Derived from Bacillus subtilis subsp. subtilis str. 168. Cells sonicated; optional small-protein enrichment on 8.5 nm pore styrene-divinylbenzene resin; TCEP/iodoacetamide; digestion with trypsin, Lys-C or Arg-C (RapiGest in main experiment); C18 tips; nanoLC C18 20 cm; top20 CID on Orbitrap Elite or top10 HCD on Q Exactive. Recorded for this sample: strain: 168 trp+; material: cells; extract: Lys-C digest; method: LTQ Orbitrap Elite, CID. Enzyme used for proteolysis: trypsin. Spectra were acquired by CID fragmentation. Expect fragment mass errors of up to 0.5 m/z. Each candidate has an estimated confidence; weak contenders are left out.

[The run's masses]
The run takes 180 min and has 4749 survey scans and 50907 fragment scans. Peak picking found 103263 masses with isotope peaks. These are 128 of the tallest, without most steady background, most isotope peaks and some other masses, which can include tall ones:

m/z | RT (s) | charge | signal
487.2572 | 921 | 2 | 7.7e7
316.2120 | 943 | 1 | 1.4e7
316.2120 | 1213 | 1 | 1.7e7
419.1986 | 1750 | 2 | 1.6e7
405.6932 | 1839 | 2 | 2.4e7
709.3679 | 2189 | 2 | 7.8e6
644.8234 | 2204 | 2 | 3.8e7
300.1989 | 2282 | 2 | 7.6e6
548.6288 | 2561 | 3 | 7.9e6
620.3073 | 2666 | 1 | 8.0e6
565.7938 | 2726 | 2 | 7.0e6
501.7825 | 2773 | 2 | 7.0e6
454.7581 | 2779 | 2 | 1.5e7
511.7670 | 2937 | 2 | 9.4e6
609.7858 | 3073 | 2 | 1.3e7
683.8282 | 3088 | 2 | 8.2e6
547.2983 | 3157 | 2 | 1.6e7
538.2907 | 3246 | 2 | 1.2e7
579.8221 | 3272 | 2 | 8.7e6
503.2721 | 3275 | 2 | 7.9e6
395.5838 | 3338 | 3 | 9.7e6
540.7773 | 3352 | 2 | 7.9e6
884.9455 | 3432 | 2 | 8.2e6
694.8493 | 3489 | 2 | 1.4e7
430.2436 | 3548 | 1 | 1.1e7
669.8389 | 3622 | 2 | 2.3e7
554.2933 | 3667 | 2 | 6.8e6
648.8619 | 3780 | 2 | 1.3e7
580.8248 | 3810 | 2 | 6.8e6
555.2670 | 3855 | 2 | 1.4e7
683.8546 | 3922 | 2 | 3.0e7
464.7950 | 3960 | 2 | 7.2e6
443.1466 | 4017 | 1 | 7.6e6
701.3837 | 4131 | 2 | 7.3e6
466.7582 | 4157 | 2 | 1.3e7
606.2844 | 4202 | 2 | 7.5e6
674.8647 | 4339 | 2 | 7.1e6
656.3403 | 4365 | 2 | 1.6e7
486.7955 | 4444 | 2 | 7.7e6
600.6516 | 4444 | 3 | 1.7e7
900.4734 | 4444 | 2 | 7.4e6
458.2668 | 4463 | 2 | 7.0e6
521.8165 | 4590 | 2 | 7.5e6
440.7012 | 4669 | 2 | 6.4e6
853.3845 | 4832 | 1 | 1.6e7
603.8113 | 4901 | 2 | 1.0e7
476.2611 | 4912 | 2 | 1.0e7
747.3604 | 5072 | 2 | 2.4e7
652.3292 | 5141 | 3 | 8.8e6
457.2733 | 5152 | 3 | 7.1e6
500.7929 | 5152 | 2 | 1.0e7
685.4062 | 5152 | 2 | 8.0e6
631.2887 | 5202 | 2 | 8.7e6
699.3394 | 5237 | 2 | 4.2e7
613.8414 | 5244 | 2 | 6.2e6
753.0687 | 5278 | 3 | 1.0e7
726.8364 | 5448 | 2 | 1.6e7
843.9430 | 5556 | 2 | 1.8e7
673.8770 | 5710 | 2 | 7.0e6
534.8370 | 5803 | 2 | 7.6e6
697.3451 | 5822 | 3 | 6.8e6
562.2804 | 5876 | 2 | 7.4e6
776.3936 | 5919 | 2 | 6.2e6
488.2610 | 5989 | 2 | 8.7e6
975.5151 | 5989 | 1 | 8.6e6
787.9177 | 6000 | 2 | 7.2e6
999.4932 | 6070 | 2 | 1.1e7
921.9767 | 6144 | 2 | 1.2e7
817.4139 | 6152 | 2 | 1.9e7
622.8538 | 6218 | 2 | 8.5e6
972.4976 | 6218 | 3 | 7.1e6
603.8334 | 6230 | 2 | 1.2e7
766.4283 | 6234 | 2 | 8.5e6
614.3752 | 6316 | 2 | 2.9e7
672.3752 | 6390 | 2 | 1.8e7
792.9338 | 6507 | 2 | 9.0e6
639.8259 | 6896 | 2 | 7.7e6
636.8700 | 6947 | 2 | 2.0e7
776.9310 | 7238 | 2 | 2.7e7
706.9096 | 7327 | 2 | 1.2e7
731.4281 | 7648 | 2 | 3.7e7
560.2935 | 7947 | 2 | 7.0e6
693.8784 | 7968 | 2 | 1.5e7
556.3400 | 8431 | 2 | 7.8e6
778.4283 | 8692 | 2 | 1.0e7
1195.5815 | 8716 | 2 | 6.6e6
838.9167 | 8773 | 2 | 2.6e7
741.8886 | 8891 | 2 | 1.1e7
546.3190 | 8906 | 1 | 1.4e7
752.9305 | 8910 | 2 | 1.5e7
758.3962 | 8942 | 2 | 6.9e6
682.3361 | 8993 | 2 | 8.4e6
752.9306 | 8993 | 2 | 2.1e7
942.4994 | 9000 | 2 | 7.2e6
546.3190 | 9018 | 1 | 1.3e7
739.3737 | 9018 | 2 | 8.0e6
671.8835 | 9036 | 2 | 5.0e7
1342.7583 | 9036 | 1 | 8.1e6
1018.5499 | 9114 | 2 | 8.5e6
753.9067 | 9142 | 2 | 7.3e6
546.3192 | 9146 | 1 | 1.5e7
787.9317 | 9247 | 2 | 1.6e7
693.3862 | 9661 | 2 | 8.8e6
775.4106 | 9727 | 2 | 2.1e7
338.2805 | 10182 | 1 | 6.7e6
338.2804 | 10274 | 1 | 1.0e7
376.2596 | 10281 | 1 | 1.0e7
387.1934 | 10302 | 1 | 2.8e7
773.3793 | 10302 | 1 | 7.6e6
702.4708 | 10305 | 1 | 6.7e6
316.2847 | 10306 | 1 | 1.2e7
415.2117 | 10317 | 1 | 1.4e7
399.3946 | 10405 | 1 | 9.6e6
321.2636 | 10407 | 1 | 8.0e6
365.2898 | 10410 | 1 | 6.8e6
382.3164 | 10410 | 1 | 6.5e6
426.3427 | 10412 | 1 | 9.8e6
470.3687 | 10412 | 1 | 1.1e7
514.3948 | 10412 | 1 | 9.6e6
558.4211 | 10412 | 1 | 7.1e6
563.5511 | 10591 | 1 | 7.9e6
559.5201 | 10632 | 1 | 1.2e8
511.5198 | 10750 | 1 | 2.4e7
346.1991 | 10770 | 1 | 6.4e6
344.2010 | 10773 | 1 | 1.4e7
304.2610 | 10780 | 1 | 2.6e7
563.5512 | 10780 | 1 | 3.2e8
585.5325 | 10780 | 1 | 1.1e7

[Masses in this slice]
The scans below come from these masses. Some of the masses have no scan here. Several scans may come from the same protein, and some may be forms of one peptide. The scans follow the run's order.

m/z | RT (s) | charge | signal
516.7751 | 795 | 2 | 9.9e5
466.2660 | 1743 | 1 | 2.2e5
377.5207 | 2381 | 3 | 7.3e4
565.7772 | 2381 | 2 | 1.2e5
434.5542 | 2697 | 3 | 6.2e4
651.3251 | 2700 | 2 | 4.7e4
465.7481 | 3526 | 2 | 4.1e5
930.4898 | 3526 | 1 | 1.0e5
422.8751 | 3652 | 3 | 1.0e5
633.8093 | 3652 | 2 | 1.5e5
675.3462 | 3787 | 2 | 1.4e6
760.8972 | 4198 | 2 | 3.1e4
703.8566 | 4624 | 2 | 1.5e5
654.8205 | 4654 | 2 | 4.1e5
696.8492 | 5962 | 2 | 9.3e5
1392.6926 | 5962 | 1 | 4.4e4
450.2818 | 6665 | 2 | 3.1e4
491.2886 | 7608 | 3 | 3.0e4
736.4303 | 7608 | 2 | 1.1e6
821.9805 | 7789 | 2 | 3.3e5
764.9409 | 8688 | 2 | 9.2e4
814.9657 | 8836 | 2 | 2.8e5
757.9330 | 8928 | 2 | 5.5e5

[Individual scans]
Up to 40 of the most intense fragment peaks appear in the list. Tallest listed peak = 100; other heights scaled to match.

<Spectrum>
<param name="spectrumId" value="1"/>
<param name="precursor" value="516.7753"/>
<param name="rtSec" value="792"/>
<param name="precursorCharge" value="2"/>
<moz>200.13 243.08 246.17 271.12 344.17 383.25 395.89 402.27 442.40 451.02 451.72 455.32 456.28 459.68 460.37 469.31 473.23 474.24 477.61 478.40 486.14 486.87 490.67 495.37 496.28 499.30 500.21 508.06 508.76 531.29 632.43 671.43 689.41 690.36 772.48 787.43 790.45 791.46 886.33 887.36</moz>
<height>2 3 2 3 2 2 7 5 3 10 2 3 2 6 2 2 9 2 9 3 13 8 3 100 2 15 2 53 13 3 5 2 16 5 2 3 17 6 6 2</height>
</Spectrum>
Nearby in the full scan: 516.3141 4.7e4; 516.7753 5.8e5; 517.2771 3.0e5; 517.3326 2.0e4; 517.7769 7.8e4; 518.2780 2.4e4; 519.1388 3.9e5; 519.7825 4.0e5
Best candidate: (+43.01)-AQTGTERVK, probable
From: Pyridoxal 5'-phosphate synthase subunit PdxS (pdxS, P37527)
Ion assignments: 243.08 b2; 246.17 y2; 344.17 b3; 383.25 b4-18; 395.89 y7^2+; 402.27 y3; 451.02 y8-18^2+; 459.68 y8^2+; 508.06 precursor-18^2+; 508.76 precursor-17^2+; 531.29 y4; 632.43 y5; 671.43 y6-18; 689.41 y6; 690.36 y6 iso1; 772.48 y7-18; 787.43 b7; 790.45 y7; 791.46 y7 iso1; 886.33 b8; 887.36 b8 iso1

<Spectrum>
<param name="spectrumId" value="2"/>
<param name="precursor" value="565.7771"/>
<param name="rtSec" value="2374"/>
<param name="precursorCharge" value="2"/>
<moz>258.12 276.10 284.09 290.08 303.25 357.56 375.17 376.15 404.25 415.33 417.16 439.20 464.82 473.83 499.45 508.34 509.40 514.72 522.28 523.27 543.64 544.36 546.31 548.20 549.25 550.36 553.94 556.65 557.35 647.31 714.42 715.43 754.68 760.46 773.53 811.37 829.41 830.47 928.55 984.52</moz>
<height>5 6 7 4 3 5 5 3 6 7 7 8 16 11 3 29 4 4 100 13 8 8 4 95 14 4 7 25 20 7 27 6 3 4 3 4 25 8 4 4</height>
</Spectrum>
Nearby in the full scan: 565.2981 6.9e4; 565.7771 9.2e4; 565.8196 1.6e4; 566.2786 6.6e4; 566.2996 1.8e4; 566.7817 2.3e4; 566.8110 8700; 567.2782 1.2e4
Best candidate: DSVDFYTRK, confident
From: Malonate-semialdehyde dehydrogenase (iolA, P42412)
Ion assignments: 284.09 b3-18; 303.25 y2; 404.25 y3; 415.33 y6^2+; 417.16 b4; 464.82 y7^2+; 508.34 y8^2+; 546.31 b5-18; 556.65 precursor-18^2+; 714.42 y5; 715.43 y5 iso1; 829.41 y6; 830.47 y6 iso1; 928.55 y7; 984.52 b8

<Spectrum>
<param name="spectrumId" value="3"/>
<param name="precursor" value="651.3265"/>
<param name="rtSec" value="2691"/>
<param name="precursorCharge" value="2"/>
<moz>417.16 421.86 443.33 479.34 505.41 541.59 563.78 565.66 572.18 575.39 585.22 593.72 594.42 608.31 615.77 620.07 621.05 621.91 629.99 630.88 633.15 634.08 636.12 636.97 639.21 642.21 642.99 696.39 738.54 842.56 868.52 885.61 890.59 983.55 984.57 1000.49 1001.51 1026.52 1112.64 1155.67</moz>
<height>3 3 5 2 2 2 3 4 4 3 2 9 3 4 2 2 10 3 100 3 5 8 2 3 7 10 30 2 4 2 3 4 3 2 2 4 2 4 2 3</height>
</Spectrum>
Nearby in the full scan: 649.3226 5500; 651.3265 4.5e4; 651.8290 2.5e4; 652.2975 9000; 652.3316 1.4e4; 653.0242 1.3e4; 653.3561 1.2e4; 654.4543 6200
Against scan 2, this peptide measures about 171.10 Da heavier. Recurring here: that scan's b4 and b8. Shifted by that mass, divided by the ion's charge: that scan's y3 to 575.39 (y4 here), y5 to 885.61 (y6 here), y6 to 1000.49 (y7 here), y8^2+ to 593.72 (y9^2+ here).
Best candidate: DSVDFYTRK(+43.01)K, probable
From: Malonate-semialdehyde dehydrogenase (iolA, P42412)
Ion assignments: 417.16 b4; 443.33 y6^2+; 575.39 y4; 593.72 y9^2+; 642.21 precursor-18^2+; 738.54 y5; 868.52 y6-17; 885.61 y6; 983.55 y7-17; 984.57 b8; 1000.49 y7; 1001.51 y7 iso1; 1155.67 b9

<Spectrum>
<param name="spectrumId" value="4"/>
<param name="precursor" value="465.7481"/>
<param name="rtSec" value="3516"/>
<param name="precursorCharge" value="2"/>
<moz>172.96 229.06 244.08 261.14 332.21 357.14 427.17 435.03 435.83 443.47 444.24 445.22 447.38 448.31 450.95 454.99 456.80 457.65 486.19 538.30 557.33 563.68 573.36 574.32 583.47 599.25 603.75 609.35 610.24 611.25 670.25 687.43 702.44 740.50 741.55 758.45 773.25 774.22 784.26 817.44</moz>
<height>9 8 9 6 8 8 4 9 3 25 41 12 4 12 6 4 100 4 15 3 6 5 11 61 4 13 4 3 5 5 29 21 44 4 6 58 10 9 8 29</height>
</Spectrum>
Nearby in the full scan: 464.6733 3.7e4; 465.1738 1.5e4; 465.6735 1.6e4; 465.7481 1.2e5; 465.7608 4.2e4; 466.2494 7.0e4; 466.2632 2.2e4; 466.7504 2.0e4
Best candidate: (+43.01)-EAIEIANK, probable
From: Malonate-semialdehyde dehydrogenase (iolA, P42412)
Ion assignments: 172.96 b1; 244.08 b2; 261.14 y2; 332.21 y3; 357.14 b3; 445.22 y4; 456.80 precursor-18^2+; 486.19 b4; 557.33 y5-17; 574.32 y5; 599.25 b5; 670.25 b6; 687.43 y6; 740.50 y7-18; 758.45 y7; 784.26 b7

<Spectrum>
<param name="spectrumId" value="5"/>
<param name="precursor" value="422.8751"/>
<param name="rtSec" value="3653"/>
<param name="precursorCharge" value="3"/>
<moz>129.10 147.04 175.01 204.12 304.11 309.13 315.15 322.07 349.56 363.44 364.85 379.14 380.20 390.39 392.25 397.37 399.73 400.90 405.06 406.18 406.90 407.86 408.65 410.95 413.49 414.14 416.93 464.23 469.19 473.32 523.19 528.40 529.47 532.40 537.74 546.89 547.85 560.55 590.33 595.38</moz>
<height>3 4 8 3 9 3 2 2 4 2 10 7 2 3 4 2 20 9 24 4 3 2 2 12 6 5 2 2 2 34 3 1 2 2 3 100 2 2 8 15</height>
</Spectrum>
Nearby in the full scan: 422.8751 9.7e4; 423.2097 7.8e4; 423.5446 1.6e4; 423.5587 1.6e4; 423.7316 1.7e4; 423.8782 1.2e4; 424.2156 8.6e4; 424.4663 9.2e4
Best candidate: SSFFGTLHAN(+0.98)GK, probable
From: Malonate-semialdehyde dehydrogenase (iolA, P42412)
Ion assignments: 129.10 y1-18; 175.01 b2; 204.12 y2; 304.11 b3-18; 322.07 b3; 364.85 y10^3+; 399.73 y8^2+; 469.19 b4; 473.32 y9^2+; 546.89 y10^2+; 590.33 y11^2+

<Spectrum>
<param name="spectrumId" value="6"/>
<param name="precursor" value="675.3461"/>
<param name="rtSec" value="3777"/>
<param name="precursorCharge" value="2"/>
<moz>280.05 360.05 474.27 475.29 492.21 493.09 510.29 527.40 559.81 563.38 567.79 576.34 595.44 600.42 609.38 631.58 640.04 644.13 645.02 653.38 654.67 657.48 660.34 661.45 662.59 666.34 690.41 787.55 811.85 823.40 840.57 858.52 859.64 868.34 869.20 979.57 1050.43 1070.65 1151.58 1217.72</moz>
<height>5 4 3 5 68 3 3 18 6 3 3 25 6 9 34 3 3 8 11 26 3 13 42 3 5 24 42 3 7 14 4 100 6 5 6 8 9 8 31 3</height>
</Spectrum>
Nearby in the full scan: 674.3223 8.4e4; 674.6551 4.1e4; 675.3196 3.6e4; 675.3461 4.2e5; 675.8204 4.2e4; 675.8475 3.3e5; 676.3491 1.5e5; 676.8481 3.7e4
Best candidate: VVTARYPAPDFN, confident
From: Malonate-semialdehyde dehydrogenase (iolA, P42412)
Ion assignments: 280.05 y2; 474.27 y4-18; 475.29 y4-17; 492.21 y4; 493.09 y4 iso1; 510.29 b5-17; 527.40 b5; 563.38 y5; 576.34 y10^2+; 600.42 b11-18^2+; 609.38 b11^2+; 660.34 y6; 661.45 y6 iso1; 666.34 precursor-18^2+; 690.41 b6; 787.55 b7; 823.40 y7; 840.57 b8-18; 858.52 b8; 859.64 b8 iso1; 979.57 y8; 1050.43 y9; 1070.65 b10; 1151.58 y10; 1217.72 b11

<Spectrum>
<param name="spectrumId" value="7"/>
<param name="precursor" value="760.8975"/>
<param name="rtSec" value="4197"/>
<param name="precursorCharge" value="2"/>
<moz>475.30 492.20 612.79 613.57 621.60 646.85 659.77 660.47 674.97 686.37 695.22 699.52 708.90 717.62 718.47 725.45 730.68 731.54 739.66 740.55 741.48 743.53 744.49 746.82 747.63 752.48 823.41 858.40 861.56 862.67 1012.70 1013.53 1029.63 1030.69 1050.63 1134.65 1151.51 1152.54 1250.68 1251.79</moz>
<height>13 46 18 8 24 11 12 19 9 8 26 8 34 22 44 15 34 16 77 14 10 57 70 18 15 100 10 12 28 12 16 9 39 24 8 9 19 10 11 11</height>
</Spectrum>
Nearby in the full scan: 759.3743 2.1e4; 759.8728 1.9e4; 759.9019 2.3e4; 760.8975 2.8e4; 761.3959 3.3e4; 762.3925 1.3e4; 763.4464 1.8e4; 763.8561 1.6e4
Relative to scan 6, this peptide measures about 171.10 Da heavier. The peaks in common include that scan's y4, y6, y7, y9 and y10. Moved by the same mass: that scan's b6 to 861.56 (b7 here), b8 to 1029.63 (b9 here).
Best candidate: (+43.01)-KVVTARYPAPDFN, likely; or K(+43.01)VVTARYPAPDFN, unlikely
From: Malonate-semialdehyde dehydrogenase (iolA, P42412)
Ion assignments under the best match: 475.30 y4-17; 492.20 y4; 621.60 b11^2+; 660.47 y6; 823.41 y7; 861.56 b7; 862.67 b7 iso1; 1029.63 b9; 1030.69 b9 iso1; 1050.63 y9; 1151.51 y10; 1152.54 y10 iso1; 1250.68 y11

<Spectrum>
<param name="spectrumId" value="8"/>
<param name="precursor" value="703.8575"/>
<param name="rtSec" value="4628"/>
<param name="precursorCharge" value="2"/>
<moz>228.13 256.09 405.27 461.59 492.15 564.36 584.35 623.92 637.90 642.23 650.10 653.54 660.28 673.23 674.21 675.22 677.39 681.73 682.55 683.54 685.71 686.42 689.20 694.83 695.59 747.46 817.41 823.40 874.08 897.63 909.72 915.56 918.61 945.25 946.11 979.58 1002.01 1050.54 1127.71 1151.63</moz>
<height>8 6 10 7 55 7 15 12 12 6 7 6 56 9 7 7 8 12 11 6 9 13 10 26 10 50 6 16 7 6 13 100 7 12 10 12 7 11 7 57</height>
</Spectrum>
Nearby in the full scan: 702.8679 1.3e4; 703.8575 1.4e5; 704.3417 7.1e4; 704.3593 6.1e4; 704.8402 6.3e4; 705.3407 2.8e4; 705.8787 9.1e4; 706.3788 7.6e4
Against scan 6, the neutral mass is about 57.02 Da heavier. Shared peaks include scan 6's y4, y6, y7, y8, y9 and y10. Shifted by that mass, divided by the ion's charge: scan 6's b5 to 584.35, b6 to 747.46, b8 to 915.56, b10 to 1127.71, b11^2+ to 637.90.
Best candidate: (+57.02)-VVTARYPAPDFN, likely
From: Malonate-semialdehyde dehydrogenase (iolA, P42412), if the peptide is right
Ion assignments: 228.13 a2; 256.09 b2; 492.15 y4; 564.36 b10^2+; 584.35 b5; 637.90 b11^2+; 642.23 y6-18; 660.28 y6; 694.83 precursor-18^2+; 747.46 b6; 823.40 y7; 897.63 b8-18; 915.56 b8; 979.58 y8; 1050.54 y9; 1127.71 b10; 1151.63 y10

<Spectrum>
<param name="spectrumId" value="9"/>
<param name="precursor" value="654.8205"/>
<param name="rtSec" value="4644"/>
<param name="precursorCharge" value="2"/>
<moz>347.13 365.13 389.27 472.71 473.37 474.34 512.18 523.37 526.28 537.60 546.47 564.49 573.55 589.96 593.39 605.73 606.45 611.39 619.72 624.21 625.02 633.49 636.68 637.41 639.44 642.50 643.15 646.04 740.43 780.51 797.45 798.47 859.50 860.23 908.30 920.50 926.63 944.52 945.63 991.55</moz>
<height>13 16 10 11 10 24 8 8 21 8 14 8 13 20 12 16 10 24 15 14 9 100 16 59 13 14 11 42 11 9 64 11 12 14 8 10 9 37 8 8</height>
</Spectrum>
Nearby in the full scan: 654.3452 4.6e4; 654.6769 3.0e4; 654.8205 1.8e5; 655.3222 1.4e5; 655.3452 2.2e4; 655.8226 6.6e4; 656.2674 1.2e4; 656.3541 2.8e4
Best candidate: (+43.01)-SSFFGTLHANGK, likely
From: Malonate-semialdehyde dehydrogenase (iolA, P42412), if the peptide is right
Ion assignments: 347.13 b3-18; 365.13 b3; 389.27 y4; 472.71 y9^2+; 512.18 b4; 526.28 y5; 546.47 y10^2+; 589.96 y11^2+; 639.44 y6; 646.04 precursor-18^2+; 740.43 y7; 797.45 y8; 798.47 y8 iso1; 920.50 b8; 944.52 y9; 945.63 y9 iso1; 991.55 b9

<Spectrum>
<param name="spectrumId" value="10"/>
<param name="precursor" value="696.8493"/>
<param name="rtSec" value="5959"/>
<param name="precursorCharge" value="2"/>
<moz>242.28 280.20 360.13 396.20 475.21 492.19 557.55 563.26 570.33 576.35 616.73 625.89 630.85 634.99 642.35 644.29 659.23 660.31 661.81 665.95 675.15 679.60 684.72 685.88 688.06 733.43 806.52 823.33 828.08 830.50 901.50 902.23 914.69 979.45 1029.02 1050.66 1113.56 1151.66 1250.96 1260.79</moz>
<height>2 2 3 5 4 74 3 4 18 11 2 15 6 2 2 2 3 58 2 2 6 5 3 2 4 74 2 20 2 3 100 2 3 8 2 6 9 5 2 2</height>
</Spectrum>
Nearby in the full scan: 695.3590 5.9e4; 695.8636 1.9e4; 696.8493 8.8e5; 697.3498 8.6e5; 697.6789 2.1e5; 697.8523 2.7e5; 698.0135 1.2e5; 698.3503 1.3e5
Compared with scan 6, this peptide measures about 43.01 Da heavier. The peaks in common include that scan's y2, y4, y5, y6, y7, y8, y10 and y10^2+. Moved by the same mass: scan 6's b5 to 570.33, b6 to 733.43, b7 to 830.50, b8 to 901.50, b10 to 1113.56.
Best candidate: (+43.01)-VVTARYPAPDFN, probable
From: Malonate-semialdehyde dehydrogenase (iolA, P42412)
Ion assignments: 280.20 y2; 396.20 b4-18; 475.21 y4-17; 492.19 y4; 563.26 y5; 570.33 b5; 576.35 y10^2+; 625.89 y11^2+; 630.85 b11^2+; 642.35 y6-18; 660.31 y6; 688.06 precursor-18^2+; 733.43 b6; 823.33 y7; 830.50 b7; 901.50 b8; 979.45 y8; 1113.56 b10; 1151.66 y10; 1260.79 b11

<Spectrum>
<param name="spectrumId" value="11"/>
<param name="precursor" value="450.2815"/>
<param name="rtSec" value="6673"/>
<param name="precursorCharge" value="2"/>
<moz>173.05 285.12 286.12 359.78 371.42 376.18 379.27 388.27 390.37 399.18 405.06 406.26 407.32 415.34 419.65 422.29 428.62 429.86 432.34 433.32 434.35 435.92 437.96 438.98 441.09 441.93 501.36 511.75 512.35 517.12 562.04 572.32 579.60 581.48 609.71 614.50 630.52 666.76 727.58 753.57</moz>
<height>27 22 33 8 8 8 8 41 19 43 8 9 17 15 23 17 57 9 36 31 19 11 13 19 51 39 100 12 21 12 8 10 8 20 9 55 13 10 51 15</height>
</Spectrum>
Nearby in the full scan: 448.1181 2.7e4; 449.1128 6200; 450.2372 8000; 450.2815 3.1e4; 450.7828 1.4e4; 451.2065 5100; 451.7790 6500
Best candidate: (+43.01)-ELLLQIK, probable
From: Pyridoxal 5'-phosphate synthase subunit PdxS (pdxS, P37527) (or a close relative)
Ion assignments: 173.05 b1; 286.12 b2; 388.27 y3; 399.18 b3; 441.09 precursor-18^2+; 501.36 y4; 512.35 b4; 614.50 y5; 727.58 y6; 753.57 b6

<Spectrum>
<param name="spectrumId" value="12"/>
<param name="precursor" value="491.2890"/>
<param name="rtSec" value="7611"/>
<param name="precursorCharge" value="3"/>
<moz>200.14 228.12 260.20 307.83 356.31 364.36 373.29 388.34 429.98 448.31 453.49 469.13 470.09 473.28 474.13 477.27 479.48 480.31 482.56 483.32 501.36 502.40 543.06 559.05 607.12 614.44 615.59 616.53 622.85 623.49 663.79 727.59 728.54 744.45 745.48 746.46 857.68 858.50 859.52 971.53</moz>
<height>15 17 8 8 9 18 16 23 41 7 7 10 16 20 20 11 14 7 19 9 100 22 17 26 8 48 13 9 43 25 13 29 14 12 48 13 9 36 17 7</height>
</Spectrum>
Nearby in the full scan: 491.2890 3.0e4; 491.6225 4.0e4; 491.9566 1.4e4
Against scan 11, the neutral mass is about 572.30 Da heavier. Recurring here: scan 11's y3, y4, y5 and y6. Moved by the same mass: scan 11's b1 to 745.48 (b7 here), b2 to 858.50 (b8 here), b3 to 971.53 (b9 here).
Best candidate: NLGAPYELLLQIK, confident
From: Pyridoxal 5'-phosphate synthase subunit PdxS (pdxS, P37527)
Ion assignments: 200.14 a2; 228.12 b2; 260.20 y2; 307.83 y5^2+; 356.31 b4; 364.36 y6^2+ or b7-18^2+; 373.29 b7^2+; 388.34 y3; 429.98 b8^2+; 453.49 b5; 477.27 b9-18^2+; 501.36 y4; 502.40 y4 iso1; 543.06 b10^2+; 559.05 y9^2+; 607.12 b11^2+; 614.44 y5; 615.59 y5 iso1; 622.85 y11^2+; 727.59 y6; 728.54 y6 iso1; 745.48 b7; 746.46 b7 iso1; 858.50 b8; 859.52 b8 iso1; 971.53 b9

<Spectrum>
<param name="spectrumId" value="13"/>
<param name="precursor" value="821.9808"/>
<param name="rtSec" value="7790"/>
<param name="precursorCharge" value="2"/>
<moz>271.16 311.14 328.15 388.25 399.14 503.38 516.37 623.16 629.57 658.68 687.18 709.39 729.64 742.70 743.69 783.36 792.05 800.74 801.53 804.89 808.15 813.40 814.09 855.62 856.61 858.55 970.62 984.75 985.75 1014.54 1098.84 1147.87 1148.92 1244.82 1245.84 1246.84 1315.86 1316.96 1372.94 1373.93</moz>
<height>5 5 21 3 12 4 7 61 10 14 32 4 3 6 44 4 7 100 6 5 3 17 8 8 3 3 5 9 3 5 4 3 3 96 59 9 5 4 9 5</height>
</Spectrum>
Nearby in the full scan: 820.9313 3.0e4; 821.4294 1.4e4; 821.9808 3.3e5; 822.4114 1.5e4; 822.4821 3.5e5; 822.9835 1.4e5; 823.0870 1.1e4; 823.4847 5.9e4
Best candidate: (+43.01)-NLGAPYELLLQIKK, probable
From: Pyridoxal 5'-phosphate synthase subunit PdxS (pdxS, P37527)
Ion assignments: 271.16 b2; 311.14 b3-17; 328.15 b3; 388.25 y3; 399.14 b4; 516.37 y4; 623.16 y10^2+; 629.57 y5; 658.68 y11^2+; 687.18 y12^2+; 742.70 y6; 743.69 y13^2+; 855.62 y7; 856.61 y7 iso1; 984.75 y8; 985.75 y8 iso1; 1014.54 b9; 1147.87 y9; 1244.82 y10; 1245.84 y10 iso1; 1315.86 y11; 1316.96 y11 iso1; 1372.94 y12; 1373.93 y12 iso1

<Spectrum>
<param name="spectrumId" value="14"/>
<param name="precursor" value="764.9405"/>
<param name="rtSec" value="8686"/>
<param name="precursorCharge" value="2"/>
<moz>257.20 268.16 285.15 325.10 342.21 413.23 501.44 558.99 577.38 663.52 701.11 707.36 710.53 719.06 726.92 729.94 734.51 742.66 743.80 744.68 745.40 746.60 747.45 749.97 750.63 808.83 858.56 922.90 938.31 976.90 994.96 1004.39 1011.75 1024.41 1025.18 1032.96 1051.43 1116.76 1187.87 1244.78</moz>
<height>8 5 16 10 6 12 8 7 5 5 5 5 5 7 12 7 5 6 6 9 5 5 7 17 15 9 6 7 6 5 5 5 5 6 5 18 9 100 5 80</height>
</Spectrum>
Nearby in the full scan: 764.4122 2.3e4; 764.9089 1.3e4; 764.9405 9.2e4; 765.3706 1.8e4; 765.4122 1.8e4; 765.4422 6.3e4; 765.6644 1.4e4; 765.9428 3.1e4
Best candidate: (+57.02)-NLGAPYELLLQIK, unlikely
From: Pyridoxal 5'-phosphate synthase subunit PdxS (pdxS, P37527), if the peptide is right
Ion assignments: 257.20 a2; 268.16 b2-17; 285.15 b2; 325.10 b3-17; 342.21 b3; 413.23 b4; 501.44 y4; 558.99 y9^2+; 710.53 y6-17; 1116.76 y9; 1187.87 y10; 1244.78 y11

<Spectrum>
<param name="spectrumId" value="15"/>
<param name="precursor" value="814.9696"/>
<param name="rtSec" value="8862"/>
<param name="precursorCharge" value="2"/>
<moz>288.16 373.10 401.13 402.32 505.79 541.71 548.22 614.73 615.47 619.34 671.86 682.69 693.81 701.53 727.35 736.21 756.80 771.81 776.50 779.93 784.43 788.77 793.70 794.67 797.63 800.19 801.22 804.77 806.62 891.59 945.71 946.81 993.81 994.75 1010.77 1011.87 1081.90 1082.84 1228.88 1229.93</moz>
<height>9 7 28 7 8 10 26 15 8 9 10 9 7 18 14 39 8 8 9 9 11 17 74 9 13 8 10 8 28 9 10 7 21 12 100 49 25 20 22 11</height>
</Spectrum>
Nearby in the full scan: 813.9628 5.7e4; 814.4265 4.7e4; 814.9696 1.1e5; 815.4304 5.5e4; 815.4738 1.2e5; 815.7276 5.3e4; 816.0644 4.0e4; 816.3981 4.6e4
Best candidate: (+43.01)-DEIFAPVLSVIRVK, probable
From: Malonate-semialdehyde dehydrogenase (iolA, P42412)
Ion assignments: 288.16 b2; 373.10 a3; 401.13 b3; 505.79 y9^2+; 541.71 y10^2+; 548.22 b4; 614.73 y5 or y11^2+; 619.34 b5; 671.86 y12^2+; 701.53 y6; 736.21 y13^2+; 797.63 y7-17 or b7-18; 993.81 y9-17; 994.75 y9-17 iso1; 1010.77 y9; 1011.87 y9 iso1; 1081.90 y10; 1082.84 y10 iso1; 1228.88 y11; 1229.93 y11 iso1

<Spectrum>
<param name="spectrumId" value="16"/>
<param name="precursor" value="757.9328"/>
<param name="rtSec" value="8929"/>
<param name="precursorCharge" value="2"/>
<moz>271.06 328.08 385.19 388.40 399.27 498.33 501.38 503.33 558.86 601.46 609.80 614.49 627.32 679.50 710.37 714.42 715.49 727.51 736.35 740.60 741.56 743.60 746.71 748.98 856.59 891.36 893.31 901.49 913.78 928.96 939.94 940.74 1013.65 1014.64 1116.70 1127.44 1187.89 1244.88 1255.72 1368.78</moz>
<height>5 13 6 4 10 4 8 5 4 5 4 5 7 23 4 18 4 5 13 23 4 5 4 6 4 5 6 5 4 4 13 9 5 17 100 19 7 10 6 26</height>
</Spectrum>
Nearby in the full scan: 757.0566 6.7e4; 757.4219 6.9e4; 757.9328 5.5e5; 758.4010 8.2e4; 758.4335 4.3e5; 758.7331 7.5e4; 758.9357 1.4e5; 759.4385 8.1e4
Against scan 12, the neutral mass is about 43.01 Da heavier. Recurring here: that scan's y3, y4, y5, y6 and y9^2+. Moved by the same mass: that scan's b2 to 271.06, b4 to 399.27, b8 to 901.49, b9 to 1014.64.
Best candidate: (+43.01)-NLGAPYELLLQIK, probable
From: Pyridoxal 5'-phosphate synthase subunit PdxS (pdxS, P37527)
Ion assignments: 271.06 b2; 328.08 b3; 388.40 y3; 399.27 b4; 501.38 y4; 558.86 y9^2+; 614.49 y5; 679.50 y12^2+; 727.51 y6; 748.98 precursor-18^2+; 856.59 y7; 901.49 b8; 1014.64 b9; 1116.70 y9; 1187.89 y10; 1244.88 y11; 1255.72 b11; 1368.78 b12

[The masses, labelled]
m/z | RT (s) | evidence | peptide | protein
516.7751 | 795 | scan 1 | (+43.01)-AQTGTERVK | pdxS
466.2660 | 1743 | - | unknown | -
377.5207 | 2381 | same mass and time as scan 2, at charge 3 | DSVDFYTRK | iolA
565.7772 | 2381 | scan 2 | DSVDFYTRK | iolA
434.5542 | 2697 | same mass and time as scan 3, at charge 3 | DSVDFYTRK(+43.01)K | iolA
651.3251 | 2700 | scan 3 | DSVDFYTRK(+43.01)K | iolA
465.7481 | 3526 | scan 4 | (+43.01)-EAIEIANK | iolA
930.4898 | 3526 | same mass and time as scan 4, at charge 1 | (+43.01)-EAIEIANK | iolA
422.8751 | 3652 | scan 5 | SSFFGTLHAN(+0.98)GK | iolA
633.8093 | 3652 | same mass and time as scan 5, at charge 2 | SSFFGTLHAN(+0.98)GK | iolA
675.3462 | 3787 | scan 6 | VVTARYPAPDFN | iolA
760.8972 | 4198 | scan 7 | (+43.01)-KVVTARYPAPDFN (site uncertain) | iolA
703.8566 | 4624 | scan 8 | (+57.02)-VVTARYPAPDFN (uncertain) | iolA, if the peptide is right
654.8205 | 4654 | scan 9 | (+43.01)-SSFFGTLHANGK (uncertain) | iolA, if the peptide is right
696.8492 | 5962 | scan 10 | (+43.01)-VVTARYPAPDFN | iolA
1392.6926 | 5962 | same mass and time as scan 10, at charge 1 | (+43.01)-VVTARYPAPDFN | iolA
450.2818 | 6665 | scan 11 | (+43.01)-ELLLQIK | pdxS (or a close relative)
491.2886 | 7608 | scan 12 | NLGAPYELLLQIK | pdxS
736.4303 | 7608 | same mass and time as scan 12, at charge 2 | NLGAPYELLLQIK | pdxS
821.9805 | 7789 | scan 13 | (+43.01)-NLGAPYELLLQIKK | pdxS
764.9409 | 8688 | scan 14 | (+57.02)-NLGAPYELLLQIK (only a guess) | pdxS, if the peptide is right
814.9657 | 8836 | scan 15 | (+43.01)-DEIFAPVLSVIRVK | iolA
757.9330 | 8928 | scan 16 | (+43.01)-NLGAPYELLLQIK | pdxS

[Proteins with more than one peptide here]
- Scans 1, 11, 12, 13 and 16: 4 peptides of Pyridoxal 5'-phosphate synthase subunit PdxS (pdxS, P37527). These scans cover residues 2-10 and 188-201 of its 294 residues. 1 of the peptides could also come from a close relative. Scan 14 may belong here too.
- Scans 2, 3, 4, 5, 6, 7, 10 and 15: 7 peptides of Malonate-semialdehyde dehydrogenase (iolA, P42412). These scans cover residues 381-394, 398-405 and 454-487 of its 487 residues. Scans 8 and 9 may belong here too.